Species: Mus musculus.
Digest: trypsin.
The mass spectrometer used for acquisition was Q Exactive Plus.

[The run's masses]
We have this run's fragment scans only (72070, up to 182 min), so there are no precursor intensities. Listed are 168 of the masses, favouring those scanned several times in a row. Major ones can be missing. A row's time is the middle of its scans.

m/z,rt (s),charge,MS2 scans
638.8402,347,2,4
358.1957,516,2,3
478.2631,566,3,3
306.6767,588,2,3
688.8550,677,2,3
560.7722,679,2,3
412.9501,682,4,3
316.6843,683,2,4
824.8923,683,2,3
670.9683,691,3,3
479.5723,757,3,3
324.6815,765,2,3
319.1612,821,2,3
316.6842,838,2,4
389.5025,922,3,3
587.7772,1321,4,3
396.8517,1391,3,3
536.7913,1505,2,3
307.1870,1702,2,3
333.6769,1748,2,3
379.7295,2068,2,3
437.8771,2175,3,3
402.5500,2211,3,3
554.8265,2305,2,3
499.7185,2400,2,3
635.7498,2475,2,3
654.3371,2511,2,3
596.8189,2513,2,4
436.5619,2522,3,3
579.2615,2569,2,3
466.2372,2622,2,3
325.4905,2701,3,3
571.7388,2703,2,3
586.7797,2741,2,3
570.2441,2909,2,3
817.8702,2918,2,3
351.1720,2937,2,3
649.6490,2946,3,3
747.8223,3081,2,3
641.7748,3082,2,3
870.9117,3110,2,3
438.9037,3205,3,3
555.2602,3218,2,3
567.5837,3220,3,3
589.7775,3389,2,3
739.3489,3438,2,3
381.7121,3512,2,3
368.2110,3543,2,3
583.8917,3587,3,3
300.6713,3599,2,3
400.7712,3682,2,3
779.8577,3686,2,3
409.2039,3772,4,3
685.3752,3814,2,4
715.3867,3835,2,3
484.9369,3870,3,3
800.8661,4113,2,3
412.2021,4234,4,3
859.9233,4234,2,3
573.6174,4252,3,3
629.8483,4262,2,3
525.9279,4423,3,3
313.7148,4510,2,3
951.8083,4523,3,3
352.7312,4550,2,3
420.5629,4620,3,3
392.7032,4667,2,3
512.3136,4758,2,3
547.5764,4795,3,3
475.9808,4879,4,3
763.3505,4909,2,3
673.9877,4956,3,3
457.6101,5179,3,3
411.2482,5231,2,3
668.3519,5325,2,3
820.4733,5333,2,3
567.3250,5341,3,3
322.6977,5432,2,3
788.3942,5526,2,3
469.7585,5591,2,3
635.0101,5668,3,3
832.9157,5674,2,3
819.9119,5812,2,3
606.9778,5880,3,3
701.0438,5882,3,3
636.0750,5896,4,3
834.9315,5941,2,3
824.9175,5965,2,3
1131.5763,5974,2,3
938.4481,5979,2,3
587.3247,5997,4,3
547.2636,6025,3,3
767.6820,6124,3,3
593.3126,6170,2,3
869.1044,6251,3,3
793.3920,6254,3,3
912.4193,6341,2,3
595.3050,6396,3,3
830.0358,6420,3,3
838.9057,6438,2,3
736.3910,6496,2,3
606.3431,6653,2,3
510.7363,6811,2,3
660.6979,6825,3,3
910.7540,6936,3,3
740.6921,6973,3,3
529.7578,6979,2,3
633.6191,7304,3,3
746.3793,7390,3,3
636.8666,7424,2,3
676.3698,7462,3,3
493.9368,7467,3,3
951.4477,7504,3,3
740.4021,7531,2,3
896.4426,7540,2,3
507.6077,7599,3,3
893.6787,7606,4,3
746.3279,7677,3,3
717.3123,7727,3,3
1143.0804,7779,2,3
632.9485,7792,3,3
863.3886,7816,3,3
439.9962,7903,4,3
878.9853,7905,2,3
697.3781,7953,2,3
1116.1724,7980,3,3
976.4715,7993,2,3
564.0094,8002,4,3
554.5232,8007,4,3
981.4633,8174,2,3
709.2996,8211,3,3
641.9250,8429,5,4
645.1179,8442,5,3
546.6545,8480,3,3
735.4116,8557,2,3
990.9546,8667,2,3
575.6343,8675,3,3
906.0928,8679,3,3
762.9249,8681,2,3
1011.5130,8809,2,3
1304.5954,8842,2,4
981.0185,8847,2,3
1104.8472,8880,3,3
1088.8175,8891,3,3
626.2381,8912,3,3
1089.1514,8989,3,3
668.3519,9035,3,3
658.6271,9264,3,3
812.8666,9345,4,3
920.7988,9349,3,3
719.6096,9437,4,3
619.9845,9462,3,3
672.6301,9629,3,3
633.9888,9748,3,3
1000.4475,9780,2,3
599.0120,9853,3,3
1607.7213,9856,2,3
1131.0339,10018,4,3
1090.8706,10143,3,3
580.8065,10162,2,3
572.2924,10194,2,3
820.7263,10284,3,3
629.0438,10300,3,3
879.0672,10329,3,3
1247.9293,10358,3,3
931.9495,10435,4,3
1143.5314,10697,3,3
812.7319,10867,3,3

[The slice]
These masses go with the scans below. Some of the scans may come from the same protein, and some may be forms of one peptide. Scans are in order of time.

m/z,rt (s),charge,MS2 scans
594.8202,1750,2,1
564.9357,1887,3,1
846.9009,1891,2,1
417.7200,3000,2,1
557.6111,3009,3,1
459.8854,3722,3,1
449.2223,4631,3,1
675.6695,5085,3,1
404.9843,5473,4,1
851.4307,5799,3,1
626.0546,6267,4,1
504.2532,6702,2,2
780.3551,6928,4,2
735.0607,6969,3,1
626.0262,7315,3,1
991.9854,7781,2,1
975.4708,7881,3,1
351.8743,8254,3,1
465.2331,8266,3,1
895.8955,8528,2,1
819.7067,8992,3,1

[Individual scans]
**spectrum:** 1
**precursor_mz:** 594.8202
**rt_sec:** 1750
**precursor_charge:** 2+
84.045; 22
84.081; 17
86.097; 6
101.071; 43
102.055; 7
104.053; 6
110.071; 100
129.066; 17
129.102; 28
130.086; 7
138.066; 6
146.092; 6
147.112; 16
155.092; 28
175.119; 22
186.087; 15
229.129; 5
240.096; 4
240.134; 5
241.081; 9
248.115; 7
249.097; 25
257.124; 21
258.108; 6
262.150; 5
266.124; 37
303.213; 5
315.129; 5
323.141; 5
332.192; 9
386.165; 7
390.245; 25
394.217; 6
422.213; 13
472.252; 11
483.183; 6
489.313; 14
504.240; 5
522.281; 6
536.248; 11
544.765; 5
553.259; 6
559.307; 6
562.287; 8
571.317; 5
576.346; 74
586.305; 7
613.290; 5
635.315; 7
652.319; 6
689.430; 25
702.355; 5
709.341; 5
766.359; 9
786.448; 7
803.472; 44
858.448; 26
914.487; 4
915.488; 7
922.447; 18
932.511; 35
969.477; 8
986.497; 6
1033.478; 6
Potential peptides:
#1 AGQENISVSKR (99%)
Source protein: Sodium/potassium-transporting ATPase subunit alpha-2 (Atp1a2, Q6PIE5)
Annotation: imm. E-H2O at 84.045, imm. K-NH3 at 84.081, imm. L/I at 86.097, a2+ at 101.071, imm. E at 102.055, b2+ at 129.066, y1+ at 175.119, GQ internal at 186.087, a3+ at 229.129, b3-NH3+ at 240.096, b3+ at 257.124, QE internal at 258.108, y2+ at 303.213, GQE internal at 315.129, b4+ at 386.165, y3+ at 390.245, b5-NH3+ at 483.183, y4+ at 489.313, y9-NH3++ at 522.281, y5+ at 576.346, parent-NH3++ at 586.305, b6+ at 613.290, y6+ at 689.430, y7-NH3+ at 786.448, y7+ at 803.472, y8-NH3+ at 915.488, y8+ at 932.511

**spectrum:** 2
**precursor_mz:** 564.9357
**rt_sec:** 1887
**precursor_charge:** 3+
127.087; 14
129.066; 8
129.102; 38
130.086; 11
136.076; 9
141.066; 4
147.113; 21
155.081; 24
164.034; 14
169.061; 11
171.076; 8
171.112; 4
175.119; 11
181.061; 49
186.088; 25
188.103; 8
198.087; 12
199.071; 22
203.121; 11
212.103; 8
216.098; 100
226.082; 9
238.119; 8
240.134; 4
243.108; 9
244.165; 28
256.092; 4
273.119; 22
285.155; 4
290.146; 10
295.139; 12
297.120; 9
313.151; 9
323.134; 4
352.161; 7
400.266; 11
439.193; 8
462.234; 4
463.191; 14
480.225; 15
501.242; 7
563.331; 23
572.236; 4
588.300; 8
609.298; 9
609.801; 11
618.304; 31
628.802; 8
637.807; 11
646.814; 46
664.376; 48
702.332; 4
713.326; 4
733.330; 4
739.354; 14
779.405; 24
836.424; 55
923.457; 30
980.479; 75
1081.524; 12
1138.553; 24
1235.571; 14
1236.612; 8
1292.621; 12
Potential peptides:
#1 SQGQGPGTGSGDTYRPK (99%)
Source protein: C-Jun-amino-terminal kinase-interacting protein 1 (Mapk8ip1, Q9WVI9)
Annotation: GP-CO internal at 127.087, y1-H2O+ at 129.102, y1-NH3+ at 130.086, imm. Y at 136.076, y1+ at 147.113, GP internal at 155.081, QG internal at 186.088, a2+ at 188.103, b2-H2O+ at 198.087, b2-NH3+ at 199.071, GPG internal at 212.103, b2+ at 216.098, GQG internal at 243.108, y2+ at 244.165, b3-NH3+ at 256.092, b3+ at 273.119, GPGT internal at 313.151, y3+ at 400.266, y8++ at 462.234, y4+ at 563.331, y12-H2O++ at 609.298, y12-H2O++ 13C at 609.801, y12++ at 618.304, y13-H2O++ at 637.807, y13++ at 646.814, y5+ at 664.376, y14-NH3++ at 702.332, b8+ at 713.326, y15++ at 739.354, y6+ at 779.405, y7+ at 836.424, y8+ at 923.457, y9+ at 980.479, y10+ at 1081.524, y11+ at 1138.553, y13+ at 1292.621

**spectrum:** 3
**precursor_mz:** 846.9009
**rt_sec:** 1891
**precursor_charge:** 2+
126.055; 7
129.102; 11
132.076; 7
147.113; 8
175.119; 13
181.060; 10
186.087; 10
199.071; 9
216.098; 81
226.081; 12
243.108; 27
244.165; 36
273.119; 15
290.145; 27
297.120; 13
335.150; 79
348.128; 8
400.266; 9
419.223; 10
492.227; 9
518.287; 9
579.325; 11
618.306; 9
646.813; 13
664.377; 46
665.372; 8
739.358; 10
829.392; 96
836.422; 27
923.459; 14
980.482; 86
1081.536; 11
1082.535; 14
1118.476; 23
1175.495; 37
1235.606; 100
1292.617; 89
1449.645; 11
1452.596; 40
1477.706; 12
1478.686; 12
Same neutral mass as scan 2, at another charge and at about the same time. The peaks in common include scan 2's y7+, y8+, y9+, y10+, y12++, y13+, y13++ and y15++.
Potential peptides:
#1 SQGQGPGTGSGDTYRPK (99%)
Source protein: C-Jun-amino-terminal kinase-interacting protein 1 (Mapk8ip1, Q9WVI9)
Annotation: y1-H2O+ at 129.102, y1+ at 147.113, QG internal at 186.087, b2-NH3+ at 199.071, b2+ at 216.098, GQG internal at 243.108, y2+ at 244.165, b3+ at 273.119, y3+ at 400.266, y12++ at 618.306, y13++ at 646.813, y5+ at 664.377, y15++ at 739.358, y7+ at 836.422, y8+ at 923.459, y9+ at 980.482, y10+ at 1081.536, y10+ 13C at 1082.535, y12+ at 1235.606, y13+ at 1292.617, b15+ at 1449.645, y15+ at 1477.706

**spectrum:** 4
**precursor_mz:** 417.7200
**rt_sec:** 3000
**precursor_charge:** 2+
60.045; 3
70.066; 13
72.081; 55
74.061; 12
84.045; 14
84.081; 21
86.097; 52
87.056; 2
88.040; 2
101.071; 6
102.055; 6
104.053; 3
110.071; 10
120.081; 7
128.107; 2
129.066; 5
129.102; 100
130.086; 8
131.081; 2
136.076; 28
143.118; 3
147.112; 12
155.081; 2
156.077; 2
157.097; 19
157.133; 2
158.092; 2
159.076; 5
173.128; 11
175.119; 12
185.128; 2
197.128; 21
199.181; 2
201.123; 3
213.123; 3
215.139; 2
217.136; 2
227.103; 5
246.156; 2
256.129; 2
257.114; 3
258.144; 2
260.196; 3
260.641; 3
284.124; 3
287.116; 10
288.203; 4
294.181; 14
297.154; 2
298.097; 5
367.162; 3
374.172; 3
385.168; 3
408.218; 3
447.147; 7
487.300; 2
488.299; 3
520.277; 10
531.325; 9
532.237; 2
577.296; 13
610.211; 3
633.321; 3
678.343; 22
Potential peptides:
#1 GVTGPEFK (98%)
Source protein: Kinesin-like protein KIF21B (Kif21b, Q9QXL1)
Annotation: imm. P at 70.066, imm. V at 72.081, imm. T at 74.061, imm. E-H2O at 84.045, imm. K-NH3 at 84.081, imm. E at 102.055, imm. F at 120.081, a2+ at 129.102, y1-NH3+ at 130.086, TG-CO internal at 131.081, y1+ at 147.112, GP internal at 155.081, b2+ at 157.097, TG internal at 159.076, VT-CO internal at 173.128, VT internal at 201.123, PE internal at 227.103, TGP internal at 256.129, b3+ at 258.144, y4++ at 260.641, GPE internal at 284.124, y2+ at 294.181, b4-H2O+ at 297.154, PEF internal at 374.172, TGPE internal at 385.168, y4+ at 520.277, y5+ at 577.296, y6+ at 678.343

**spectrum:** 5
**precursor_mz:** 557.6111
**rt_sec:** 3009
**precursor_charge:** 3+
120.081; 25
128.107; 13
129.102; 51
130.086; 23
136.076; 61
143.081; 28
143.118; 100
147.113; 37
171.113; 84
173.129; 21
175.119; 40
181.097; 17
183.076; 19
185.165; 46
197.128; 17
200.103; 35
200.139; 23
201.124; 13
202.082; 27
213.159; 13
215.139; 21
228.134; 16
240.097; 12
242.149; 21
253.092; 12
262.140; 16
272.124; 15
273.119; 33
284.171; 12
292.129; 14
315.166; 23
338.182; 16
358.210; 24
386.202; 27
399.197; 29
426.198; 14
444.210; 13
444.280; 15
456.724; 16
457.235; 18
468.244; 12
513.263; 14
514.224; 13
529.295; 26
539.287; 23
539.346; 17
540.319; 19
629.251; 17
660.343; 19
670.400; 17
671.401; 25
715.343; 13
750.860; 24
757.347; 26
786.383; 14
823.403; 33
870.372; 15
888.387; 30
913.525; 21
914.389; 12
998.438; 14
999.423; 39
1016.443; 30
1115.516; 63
Potential peptides:
#1 VAASNIVQMKDDHDK (99%)
Source protein: Proteasome subunit beta type-2 (Psmb2, Q9R1P3)
Annotation: y1-H2O+ at 129.102, y1-NH3+ at 130.086, AA internal at 143.081, a2+ at 143.118, y1+ at 147.113, b2+ at 171.113, IV-CO internal at 185.165, y3++ at 200.103, NI-CO internal at 200.139, SN internal at 202.082, IV internal at 213.159, NI internal at 228.134, b3+ at 242.149, DH internal at 253.092, y2+ at 262.140, ASN internal at 273.119, SNI internal at 315.166, ASNI internal at 386.202, y3+ at 399.197, b5-NH3+ at 426.198, y4+ at 514.224, b6-NH3+ at 539.287, y5+ at 629.251, y12++ at 715.343, y13++ at 750.860, y6+ at 757.347, y14++ at 786.383, y7-H2O+ at 870.372, y7+ at 888.387, y8-H2O+ at 998.438, y8-NH3+ at 999.423, y8+ at 1016.443, y9+ at 1115.516

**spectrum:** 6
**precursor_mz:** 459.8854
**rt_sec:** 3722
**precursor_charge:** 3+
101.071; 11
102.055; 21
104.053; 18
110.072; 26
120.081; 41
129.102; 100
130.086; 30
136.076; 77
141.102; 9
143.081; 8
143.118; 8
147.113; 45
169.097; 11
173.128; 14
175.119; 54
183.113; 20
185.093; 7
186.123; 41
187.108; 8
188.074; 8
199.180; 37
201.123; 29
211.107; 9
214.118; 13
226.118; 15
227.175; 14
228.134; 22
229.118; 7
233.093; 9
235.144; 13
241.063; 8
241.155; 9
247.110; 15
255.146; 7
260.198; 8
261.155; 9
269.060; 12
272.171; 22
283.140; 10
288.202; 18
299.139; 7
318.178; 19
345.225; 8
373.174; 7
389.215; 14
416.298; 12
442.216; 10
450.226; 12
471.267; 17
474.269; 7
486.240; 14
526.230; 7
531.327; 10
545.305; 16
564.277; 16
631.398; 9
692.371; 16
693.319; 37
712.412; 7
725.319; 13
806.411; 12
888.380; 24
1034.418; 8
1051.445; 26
Potential peptides:
#1 INVYYNEAAGNK with a sodium ion in place of a proton (+21.982 Da) (unlocalised) (90%)
Source protein: Tubulin beta-2A chain (Tubb2a, Q7TMM9)
Annotation: y1-H2O+ at 129.102, y1-NH3+ at 130.086, imm. Y at 136.076, y1+ at 147.113, b2-NH3+ at 211.107, b2+ at 228.134, y2+ at 261.155, y3+ at 318.178, y4+ at 389.215, y9++ at 526.230, y7+ at 725.319, y8+ at 888.380, y9-NH3+ at 1034.418, y9+ at 1051.445

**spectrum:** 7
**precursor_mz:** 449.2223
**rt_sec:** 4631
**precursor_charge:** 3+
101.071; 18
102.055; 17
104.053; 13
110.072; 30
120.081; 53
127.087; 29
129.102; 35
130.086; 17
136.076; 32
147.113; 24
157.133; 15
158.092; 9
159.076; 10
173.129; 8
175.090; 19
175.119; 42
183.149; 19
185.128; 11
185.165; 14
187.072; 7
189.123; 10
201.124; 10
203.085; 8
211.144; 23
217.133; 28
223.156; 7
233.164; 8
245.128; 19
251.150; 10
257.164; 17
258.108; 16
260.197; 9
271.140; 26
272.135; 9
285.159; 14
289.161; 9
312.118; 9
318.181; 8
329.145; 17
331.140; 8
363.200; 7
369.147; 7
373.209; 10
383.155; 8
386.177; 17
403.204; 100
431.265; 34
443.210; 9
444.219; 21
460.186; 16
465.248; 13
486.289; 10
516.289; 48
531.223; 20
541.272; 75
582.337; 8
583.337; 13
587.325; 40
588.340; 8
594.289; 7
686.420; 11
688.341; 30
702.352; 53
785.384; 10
Potential peptides:
#1 AMQEAIDAINNR (99%)
Source protein: Kinesin-like protein KIF21B (Kif21b, Q9QXL1)
Annotation: imm. Q at 101.071, imm. E at 102.055, imm. M at 104.053, y1-NH3+ at 158.092, a2+ at 175.090, y1+ at 175.119, b2+ at 203.085, y2-NH3+ at 272.135, y2+ at 289.161, QEA internal at 329.145, b3+ at 331.140, y3-NH3+ at 386.177, y3+ at 403.204, b4+ at 460.186, y4+ at 516.289, b5+ at 531.223, y5+ at 587.325, y6+ at 702.352

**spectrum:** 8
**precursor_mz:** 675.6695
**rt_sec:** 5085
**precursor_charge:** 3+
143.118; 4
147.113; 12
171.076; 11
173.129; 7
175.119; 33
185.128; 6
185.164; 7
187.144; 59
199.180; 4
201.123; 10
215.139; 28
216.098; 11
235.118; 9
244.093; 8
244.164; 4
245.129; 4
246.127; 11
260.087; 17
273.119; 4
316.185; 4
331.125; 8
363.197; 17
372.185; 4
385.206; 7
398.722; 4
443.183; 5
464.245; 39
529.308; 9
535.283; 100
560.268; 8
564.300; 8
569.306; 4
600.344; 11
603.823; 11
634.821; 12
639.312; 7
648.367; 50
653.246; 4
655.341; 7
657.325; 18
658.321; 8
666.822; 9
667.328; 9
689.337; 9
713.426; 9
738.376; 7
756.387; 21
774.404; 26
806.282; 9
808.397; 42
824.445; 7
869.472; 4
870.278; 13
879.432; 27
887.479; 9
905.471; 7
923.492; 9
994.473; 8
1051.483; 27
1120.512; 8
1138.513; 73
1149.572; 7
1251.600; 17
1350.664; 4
Potential peptides:
#1 TLTSSGQVISGDAC(cam)IATSTR (99%)
Source protein: Kinesin-like protein KIF21B (Kif21b, Q9QXL1)
Annotation: IS-CO internal at 173.129, y1+ at 175.119, IA internal at 185.128, a2+ at 187.144, IS internal at 201.123, b2+ at 215.139, GDA internal at 244.093, SGD internal at 260.087, SGQ internal at 273.119, b3+ at 316.185, SGDA internal at 331.125, y3+ at 363.197, SGQV internal at 372.185, b4-H2O+ at 385.206, y4+ at 464.245, y5+ at 535.283, y6+ at 648.367, b7-H2O+ at 657.325, y13-NH3++ at 667.328, b8-H2O+ at 756.387, b8+ at 774.404, y7+ at 808.397, b9-H2O+ at 869.472, y8+ at 879.432, b9+ at 887.479, y10+ at 1051.483, y11-H2O+ at 1120.512, y11+ at 1138.513, y12+ at 1251.600, y13+ at 1350.664

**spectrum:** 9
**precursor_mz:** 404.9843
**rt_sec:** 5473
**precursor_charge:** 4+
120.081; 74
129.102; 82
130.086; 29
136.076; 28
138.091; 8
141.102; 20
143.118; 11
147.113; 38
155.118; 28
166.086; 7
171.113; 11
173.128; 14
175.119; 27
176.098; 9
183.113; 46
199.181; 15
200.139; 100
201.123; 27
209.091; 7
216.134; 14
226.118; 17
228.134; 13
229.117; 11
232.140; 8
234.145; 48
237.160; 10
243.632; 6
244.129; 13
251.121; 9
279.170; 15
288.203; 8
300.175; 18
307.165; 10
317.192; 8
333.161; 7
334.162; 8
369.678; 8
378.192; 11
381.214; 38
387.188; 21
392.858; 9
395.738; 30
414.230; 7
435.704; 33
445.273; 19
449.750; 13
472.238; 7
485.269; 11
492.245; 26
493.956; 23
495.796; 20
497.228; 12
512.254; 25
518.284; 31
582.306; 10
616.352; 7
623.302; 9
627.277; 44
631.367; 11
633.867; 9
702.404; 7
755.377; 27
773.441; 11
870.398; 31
Potential peptides:
#1 HGRYLTVAAIFRGR (99%)
Source protein: Tubulin beta-2A chain (Tubb2a, Q7TMM9) (or a close relative)
Annotation: imm. F at 120.081, y3+++ at 130.086, imm. Y at 136.076, y1+ at 175.119, b3++ at 176.098, y2+ at 232.140, b3-NH3+ at 334.162, y7++ at 395.738, b7++ at 414.230, y8++ at 445.273, b8++ at 449.750, b9++ at 485.269, y13+++ at 493.956, y9++ at 495.796, b4-NH3+ at 497.228, y4-NH3+ at 518.284, y5-NH3+ at 631.367, y11++ at 633.867, y6-NH3+ at 702.404, y7-NH3+ at 773.441

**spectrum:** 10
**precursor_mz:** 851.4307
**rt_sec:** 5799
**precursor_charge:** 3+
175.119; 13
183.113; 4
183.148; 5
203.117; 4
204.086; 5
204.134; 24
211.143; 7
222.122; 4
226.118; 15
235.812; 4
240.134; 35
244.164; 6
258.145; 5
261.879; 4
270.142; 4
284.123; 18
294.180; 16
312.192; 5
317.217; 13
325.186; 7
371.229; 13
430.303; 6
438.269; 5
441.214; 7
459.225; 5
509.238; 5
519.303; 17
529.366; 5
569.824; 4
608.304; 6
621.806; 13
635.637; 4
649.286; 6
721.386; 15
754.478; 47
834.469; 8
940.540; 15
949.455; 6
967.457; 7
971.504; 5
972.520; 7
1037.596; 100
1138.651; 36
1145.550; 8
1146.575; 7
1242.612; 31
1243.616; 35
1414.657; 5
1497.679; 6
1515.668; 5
Potential peptides:
#1 EKIEGC(cam)HIC(cam)TSVTPGEPQVLLGK (99%)
Source protein: Kinesin-like protein KIF21B (Kif21b, Q9QXL1)
Annotation: y2+ at 204.134, PQ internal at 226.118, b2-H2O+ at 240.134, b2+ at 258.145, b5-H2O++ at 270.142, PGE internal at 284.123, y3+ at 317.217, PQV internal at 325.186, b3+ at 371.229, y4+ at 430.303, PQVL internal at 438.269, y10++ at 519.303, y5+ at 529.366, y11++ at 569.824, PGEPQV internal at 608.304, b11-H2O++ at 649.286, y7+ at 754.478, y9+ at 940.540, b8-H2O+ at 949.455, b8+ at 967.457, y10+ at 1037.596, y11+ at 1138.651, b12+ at 1414.657, b13-H2O+ at 1497.679, b13+ at 1515.668

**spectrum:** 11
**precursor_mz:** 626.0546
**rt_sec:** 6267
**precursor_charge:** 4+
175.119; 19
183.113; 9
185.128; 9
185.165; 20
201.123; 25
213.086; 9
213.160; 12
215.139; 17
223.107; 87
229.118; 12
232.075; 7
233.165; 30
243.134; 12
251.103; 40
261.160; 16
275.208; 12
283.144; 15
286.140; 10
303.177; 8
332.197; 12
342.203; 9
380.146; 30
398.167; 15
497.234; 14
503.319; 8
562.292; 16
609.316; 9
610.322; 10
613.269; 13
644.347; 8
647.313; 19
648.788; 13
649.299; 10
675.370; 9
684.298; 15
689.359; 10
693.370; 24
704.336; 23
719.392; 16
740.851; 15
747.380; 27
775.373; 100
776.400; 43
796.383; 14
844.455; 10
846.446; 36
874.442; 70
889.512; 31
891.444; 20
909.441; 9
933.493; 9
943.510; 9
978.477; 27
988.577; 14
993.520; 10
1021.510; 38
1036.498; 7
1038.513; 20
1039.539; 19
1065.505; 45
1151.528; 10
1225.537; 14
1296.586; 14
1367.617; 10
Potential peptides:
#1 VRFEDGAVFLAAC(cam)SSGDTDEVKK (99%)
Source protein: Protein phosphatase 1 regulatory subunit 12B (Ppp1r12b, Q8BG95)
Annotation: y2+ at 275.208, FLA internal at 332.197, y4+ at 503.319, y11++ at 613.269, b5+ at 647.313, y12++ at 648.788, b6+ at 704.336, y6+ at 719.392, y14++ at 740.851, a7+ at 747.380, b7+ at 775.373, a8+ at 846.446, b8+ at 874.442, y8+ at 891.444, y9+ at 978.477, a9+ at 993.520, b9+ at 1021.510, y10+ at 1065.505, y11+ at 1225.537, y13+ at 1367.617

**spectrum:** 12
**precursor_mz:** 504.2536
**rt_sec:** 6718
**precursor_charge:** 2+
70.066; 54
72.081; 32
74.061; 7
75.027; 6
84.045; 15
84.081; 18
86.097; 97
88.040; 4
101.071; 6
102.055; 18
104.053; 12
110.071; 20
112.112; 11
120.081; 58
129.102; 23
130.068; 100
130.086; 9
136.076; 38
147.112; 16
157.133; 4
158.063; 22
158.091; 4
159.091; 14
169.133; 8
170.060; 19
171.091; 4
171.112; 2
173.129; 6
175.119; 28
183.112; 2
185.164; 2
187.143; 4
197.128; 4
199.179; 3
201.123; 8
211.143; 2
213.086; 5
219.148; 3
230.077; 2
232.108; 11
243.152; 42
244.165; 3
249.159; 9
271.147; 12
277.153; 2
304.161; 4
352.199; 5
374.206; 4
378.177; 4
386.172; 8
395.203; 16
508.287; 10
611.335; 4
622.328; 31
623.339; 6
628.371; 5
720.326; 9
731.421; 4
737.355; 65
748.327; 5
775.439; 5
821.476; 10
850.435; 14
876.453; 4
Potential peptides:
#1 NDRNVFSR (95%)
Source protein: Kinesin-like protein KIF21B (Kif21b, Q9QXL1)
Annotation: imm. V at 72.081, imm. D at 88.040, imm. F at 120.081, y1-NH3+ at 158.091, y1+ at 175.119, b2+ at 230.077, y4+ at 508.287, y5+ at 622.328

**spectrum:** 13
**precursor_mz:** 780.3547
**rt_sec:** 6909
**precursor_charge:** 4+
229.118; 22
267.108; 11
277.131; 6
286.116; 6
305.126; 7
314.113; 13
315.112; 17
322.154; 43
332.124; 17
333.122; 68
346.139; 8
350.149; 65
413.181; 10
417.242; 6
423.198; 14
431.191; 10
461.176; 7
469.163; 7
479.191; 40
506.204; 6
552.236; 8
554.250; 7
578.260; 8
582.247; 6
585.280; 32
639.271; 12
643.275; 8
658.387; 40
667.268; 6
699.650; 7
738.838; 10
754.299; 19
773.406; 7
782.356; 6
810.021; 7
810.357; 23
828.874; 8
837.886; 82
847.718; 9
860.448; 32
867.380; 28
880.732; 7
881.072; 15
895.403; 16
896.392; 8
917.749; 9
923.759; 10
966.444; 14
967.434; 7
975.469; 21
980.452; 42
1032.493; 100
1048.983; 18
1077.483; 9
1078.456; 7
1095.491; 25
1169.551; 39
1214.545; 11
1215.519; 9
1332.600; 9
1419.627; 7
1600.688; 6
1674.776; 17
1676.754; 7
Potential peptides:
#1 FW(ox)EVISDEHGIDPTGSYHGDSDLQLER (75%)
Source protein: Tubulin beta-2A chain (Tubb2a, Q7TMM9) (or a close relative), if the peptide is right
Annotation: EV internal at 229.118, EH internal at 267.108, W(ox)E-H2O internal at 314.113, a2+ at 322.154, W(ox)E internal at 332.124, b2+ at 350.149, W(ox)EV-H2O internal at 413.181, y3+ at 417.242, HGID internal at 423.198, W(ox)EV internal at 431.191, b3-H2O+ at 461.176, SDEH internal at 469.163, b3+ at 479.191, b4+ at 578.260, y10++ at 585.280, y5+ at 658.387, y19+++ at 699.650, y13++ at 738.838, y6+ at 773.406, y22+++ at 810.021, y15-H2O++ at 828.874, y15++ at 837.886, y23+++ at 847.718, y7+ at 860.448, y24+++ at 880.732, y24+++ 13C at 881.072, y16++ at 895.403, y25+++ at 923.759, y8+ at 975.469, y18++ at 980.452, y9+ at 1032.493, y19++ at 1048.983, y10+ at 1169.551, y22++ at 1214.545, y11+ at 1332.600, y12+ at 1419.627, y15+ at 1674.776

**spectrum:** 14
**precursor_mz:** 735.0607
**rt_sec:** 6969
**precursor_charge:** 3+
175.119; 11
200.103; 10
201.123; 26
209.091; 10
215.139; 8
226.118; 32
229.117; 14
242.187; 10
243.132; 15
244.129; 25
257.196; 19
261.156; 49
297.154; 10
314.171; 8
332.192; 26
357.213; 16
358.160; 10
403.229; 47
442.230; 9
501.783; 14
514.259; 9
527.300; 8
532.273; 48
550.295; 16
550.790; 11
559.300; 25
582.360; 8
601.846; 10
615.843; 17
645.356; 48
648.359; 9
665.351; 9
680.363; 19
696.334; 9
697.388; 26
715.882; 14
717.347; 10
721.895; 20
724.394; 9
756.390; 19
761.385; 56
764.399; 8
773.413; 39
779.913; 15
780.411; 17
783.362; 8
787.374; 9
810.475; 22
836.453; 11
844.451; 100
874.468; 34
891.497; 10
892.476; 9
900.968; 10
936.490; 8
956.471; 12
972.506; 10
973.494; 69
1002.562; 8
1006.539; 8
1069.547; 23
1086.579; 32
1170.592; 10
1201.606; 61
Potential peptides:
#1 ISLDTPDFTDIVLQLEDIR (90%)
Source protein: Low-density lipoprotein receptor-related protein 6 (Lrp6, O88572)
Annotation: y1+ at 175.119, b2+ at 201.123, LED internal at 358.160, y3+ at 403.229, y4-H2O+ at 514.259, y4+ at 532.273, y5+ at 645.356, y6-NH3+ at 756.390, y6+ at 773.413, y13-H2O++ at 779.913, y13-H2O++ 13C at 780.411

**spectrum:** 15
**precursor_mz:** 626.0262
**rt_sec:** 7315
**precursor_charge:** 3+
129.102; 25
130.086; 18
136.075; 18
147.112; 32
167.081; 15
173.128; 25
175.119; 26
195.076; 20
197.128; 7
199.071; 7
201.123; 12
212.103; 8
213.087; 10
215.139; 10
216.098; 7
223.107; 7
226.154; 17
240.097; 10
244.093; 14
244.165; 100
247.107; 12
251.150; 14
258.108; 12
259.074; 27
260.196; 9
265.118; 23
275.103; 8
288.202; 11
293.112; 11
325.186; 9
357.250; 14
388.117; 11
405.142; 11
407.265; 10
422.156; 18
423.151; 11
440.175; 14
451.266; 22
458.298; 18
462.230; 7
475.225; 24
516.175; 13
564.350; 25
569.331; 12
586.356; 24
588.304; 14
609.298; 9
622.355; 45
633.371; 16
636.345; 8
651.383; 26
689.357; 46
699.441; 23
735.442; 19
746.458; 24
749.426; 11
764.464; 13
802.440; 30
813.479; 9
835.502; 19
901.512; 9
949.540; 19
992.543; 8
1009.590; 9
Potential peptides:
#1 SLIHLSLANNNLQTLPK (99%)
Source protein: Leucine-rich glioma-inactivated protein 1 (Lgi1, Q9JIA1)
Annotation: y1-H2O+ at 129.102, y1-NH3+ at 130.086, y1+ at 147.112, a2+ at 173.128, TL-H2O internal at 197.128, b2+ at 201.123, TL internal at 215.139, y2-H2O+ at 226.154, y2+ at 244.165, IH internal at 251.150, y3+ at 357.250, b4+ at 451.266, y4+ at 458.298, b5+ at 564.350, y5-NH3+ at 569.331, y5+ at 586.356, b6-H2O+ at 633.371, b6+ at 651.383, y6+ at 699.441, b7-H2O+ at 746.458, b7+ at 764.464, y7+ at 813.479, b8+ at 835.502, b9+ at 949.540

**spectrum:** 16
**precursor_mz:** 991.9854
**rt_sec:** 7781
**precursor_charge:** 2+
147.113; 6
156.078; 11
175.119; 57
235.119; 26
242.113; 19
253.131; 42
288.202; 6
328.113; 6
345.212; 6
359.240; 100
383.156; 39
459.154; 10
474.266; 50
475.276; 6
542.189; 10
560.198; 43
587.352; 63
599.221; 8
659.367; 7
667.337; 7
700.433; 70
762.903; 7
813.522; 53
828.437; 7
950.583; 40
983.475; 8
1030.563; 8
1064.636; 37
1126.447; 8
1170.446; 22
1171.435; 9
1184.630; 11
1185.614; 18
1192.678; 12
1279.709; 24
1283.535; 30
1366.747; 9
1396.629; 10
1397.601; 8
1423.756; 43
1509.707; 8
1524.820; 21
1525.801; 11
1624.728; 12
Potential peptides:
#1 (pyro)-QTDMTGSSQNHLLLDALR (99%)
Source protein: Kinesin-like protein KIF21B (Kif21b, Q9QXL1)
Annotation: y1+ at 175.119, y2+ at 288.202, b3+ at 328.113, y3+ at 359.240, b4+ at 459.154, y4+ at 474.266, b5-H2O+ at 542.189, b5+ at 560.198, y5+ at 587.352, b6-H2O+ at 599.221, y6+ at 700.433, y14++ at 762.903, y7+ at 813.522, y15++ at 828.437, y8+ at 950.583, parent-NH3++ at 983.475, y9+ at 1064.636, b11+ at 1170.446, y10+ at 1192.678, y11+ at 1279.709, b12+ at 1283.535, y12+ at 1366.747, b13+ at 1396.629, y13+ at 1423.756, b14+ at 1509.707, y14+ at 1524.820, b15+ at 1624.728

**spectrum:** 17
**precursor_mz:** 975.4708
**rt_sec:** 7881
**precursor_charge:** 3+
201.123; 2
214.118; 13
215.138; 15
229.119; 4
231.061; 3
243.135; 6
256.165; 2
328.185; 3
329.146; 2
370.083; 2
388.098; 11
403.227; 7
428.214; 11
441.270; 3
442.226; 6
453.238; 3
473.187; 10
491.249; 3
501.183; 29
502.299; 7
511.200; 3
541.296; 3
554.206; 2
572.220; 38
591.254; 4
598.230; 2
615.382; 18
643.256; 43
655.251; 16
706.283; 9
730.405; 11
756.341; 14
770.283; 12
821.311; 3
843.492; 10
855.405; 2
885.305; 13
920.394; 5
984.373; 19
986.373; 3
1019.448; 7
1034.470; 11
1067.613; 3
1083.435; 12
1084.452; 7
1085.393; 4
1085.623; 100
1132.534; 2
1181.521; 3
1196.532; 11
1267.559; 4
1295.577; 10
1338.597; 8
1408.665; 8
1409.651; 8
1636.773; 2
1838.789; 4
Potential peptides: no confident match

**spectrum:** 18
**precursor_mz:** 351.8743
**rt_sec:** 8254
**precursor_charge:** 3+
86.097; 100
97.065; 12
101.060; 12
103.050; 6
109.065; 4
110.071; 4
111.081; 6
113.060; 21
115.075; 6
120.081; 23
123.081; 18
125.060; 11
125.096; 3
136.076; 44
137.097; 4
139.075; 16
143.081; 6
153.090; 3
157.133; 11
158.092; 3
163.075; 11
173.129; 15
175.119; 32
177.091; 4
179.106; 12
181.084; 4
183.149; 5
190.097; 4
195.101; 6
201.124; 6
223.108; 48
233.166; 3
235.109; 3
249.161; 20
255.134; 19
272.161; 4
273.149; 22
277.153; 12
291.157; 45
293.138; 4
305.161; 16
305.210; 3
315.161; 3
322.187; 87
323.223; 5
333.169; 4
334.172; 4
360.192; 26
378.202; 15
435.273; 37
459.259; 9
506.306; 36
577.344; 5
Potential peptides:
#1 YLTVAAIFR (99%)
Source protein: Tubulin beta-2A chain (Tubb2a, Q7TMM9) (or a close relative)
Annotation: imm. L/I at 86.097, imm. F at 120.081, imm. Y at 136.076, AA internal at 143.081, y1-NH3+ at 158.092, TV-CO internal at 173.129, y1+ at 175.119, TV internal at 201.124, a2+ at 249.161, TVA internal at 272.161, b2+ at 277.153, y2-NH3+ at 305.161, y2+ at 322.187, b3-H2O+ at 360.192, b3+ at 378.202, y3+ at 435.273, b4-H2O+ at 459.259, y4+ at 506.306, y5+ at 577.344

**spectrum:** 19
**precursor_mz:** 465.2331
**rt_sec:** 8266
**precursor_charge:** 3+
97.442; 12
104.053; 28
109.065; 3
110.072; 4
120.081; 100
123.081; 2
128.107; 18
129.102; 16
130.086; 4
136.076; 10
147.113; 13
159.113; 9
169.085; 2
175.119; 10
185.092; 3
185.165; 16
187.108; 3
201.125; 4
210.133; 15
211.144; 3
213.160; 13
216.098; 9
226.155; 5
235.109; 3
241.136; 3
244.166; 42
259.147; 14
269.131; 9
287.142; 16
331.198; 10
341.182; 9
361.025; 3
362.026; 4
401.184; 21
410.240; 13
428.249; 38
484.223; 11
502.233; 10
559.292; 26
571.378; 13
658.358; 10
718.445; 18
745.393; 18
Potential peptides:
#1 (ac)-IMNTFSVMPSPK (85%)
Source protein: Tubulin beta-2A chain (Tubb2a, Q7TMM9) (or a close relative)
Annotation: imm. M at 104.053, imm. F at 120.081, a1+ at 128.107, y1-H2O+ at 129.102, y1-NH3+ at 130.086, y1+ at 147.113, SV-CO internal at 159.113, PS internal at 185.092, SV internal at 187.108, NT internal at 216.098, y2-H2O+ at 226.155, FS internal at 235.109, y2+ at 244.166, a2+ at 259.147, b2-H2O+ at 269.131, b2+ at 287.142, y3+ at 331.198, b3+ at 401.184, y4-H2O+ at 410.240, y4+ at 428.249, b4-H2O+ at 484.223, b4+ at 502.233, y5+ at 559.292, y6+ at 658.358, y7+ at 745.393

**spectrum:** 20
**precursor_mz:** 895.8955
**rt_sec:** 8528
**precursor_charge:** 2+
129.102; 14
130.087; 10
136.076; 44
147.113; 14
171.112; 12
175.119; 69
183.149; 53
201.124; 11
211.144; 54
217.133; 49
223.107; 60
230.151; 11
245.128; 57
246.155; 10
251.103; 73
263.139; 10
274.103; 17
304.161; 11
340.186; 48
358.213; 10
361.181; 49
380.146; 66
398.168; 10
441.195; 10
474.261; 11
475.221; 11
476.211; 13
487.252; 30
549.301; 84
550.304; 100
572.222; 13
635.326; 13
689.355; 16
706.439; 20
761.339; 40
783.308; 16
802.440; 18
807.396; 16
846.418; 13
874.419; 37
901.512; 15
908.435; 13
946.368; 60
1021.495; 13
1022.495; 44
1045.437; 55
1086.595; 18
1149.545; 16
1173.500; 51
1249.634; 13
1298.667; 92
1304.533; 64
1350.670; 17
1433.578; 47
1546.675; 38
Potential peptides:
#1 FPLEMQVYC(cam)FDADR (99%)
Source protein: Receptor-type tyrosine-protein phosphatase zeta (Ptprz1, B9EKR1)
Annotation: imm. Y at 136.076, y1+ at 175.119, a2+ at 217.133, b2+ at 245.128, PLE internal at 340.186, b3+ at 358.213, y3+ at 361.181, y4+ at 476.211, b4+ at 487.252, y6+ at 783.308, y7+ at 946.368, y8+ at 1045.437, y9+ at 1173.500, y10+ at 1304.533, y11+ at 1433.578, y12+ at 1546.675

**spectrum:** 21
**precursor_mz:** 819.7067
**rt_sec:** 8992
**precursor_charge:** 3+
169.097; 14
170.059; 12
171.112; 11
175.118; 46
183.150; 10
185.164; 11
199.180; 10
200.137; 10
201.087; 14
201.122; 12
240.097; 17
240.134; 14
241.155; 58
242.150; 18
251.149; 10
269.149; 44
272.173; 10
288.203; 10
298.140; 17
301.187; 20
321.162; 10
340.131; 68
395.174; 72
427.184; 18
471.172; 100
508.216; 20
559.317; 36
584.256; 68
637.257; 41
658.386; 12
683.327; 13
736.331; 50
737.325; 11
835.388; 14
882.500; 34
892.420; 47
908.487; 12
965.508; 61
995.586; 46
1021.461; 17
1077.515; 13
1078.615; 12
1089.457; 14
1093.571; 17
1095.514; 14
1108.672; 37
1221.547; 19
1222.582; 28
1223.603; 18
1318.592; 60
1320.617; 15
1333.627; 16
Potential peptides:
#1 C(pyrocam)PVMLVVGDNAPAEEGVVEC(cam)NSK (70%)
Source protein: Protein NDRG4 (Ndrg4, Q8BTG7), if the peptide is right
Annotation: APA internal at 240.134, PAE internal at 298.140, b3+ at 340.131, PAEE internal at 427.184, b4+ at 471.172, y4+ at 508.216, b5+ at 584.256, y5+ at 637.257, b6+ at 683.327, y6+ at 736.331, y7+ at 835.388, y8+ at 892.420, y9+ at 1021.461, y11+ at 1221.547, y12+ at 1318.592

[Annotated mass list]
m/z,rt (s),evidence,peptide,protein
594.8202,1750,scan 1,AGQENISVSKR,Atp1a2
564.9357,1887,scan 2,SQGQGPGTGSGDTYRPK,Mapk8ip1
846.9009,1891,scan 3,SQGQGPGTGSGDTYRPK,Mapk8ip1
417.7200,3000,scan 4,GVTGPEFK,Kif21b
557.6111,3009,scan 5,VAASNIVQMKDDHDK,Psmb2
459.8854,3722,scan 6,INVYYNEAAGNK with a sodium ion in place of a proton (+21.982 Da); the site is not settled,Tubb2a
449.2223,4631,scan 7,AMQEAIDAINNR,Kif21b
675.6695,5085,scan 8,TLTSSGQVISGDAC(cam)IATSTR,Kif21b
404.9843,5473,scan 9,HGRYLTVAAIFRGR,Tubb2a (or a close relative)
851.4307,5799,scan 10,EKIEGC(cam)HIC(cam)TSVTPGEPQVLLGK,Kif21b
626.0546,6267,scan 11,VRFEDGAVFLAAC(cam)SSGDTDEVKK,Ppp1r12b
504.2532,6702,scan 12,NDRNVFSR,Kif21b
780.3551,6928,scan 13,FW(ox)EVISDEHGIDPTGSYHGDSDLQLER (uncertain),"Tubb2a (or a close relative), if the peptide is right"
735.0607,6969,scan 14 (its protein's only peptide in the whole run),ISLDTPDFTDIVLQLEDIR,Lrp6 (rests on one peptide)
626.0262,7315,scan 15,SLIHLSLANNNLQTLPK,Lgi1
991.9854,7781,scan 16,(pyro)-QTDMTGSSQNHLLLDALR,Kif21b
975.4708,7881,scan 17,unlabelled,-
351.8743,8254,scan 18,YLTVAAIFR,Tubb2a (or a close relative)
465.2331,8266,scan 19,(ac)-IMNTFSVMPSPK,Tubb2a (or a close relative)
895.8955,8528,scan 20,FPLEMQVYC(cam)FDADR,Ptprz1
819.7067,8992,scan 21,C(pyrocam)PVMLVVGDNAPAEEGVVEC(cam)NSK (uncertain),"Ndrg4, if the peptide is right"

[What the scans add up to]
- Scans 4, 7, 8, 10, 12 and 16: 6 peptides of Kinesin-like protein KIF21B (Kif21b, Q9QXL1). These scans cover residues 22-44, 135-142, 441-452, 1065-1082, 1250-1257 and 1387-1406 of its 1668 residues.
- Scans 6, 9, 18 and 19: 4 peptides of Tubulin beta-2A chain (Tubb2a, Q7TMM9). These scans cover residues 47-58, 163-174 and 307-320 of its 445 residues. 3 of the peptides could also come from a close relative. Scan 13 may belong here too.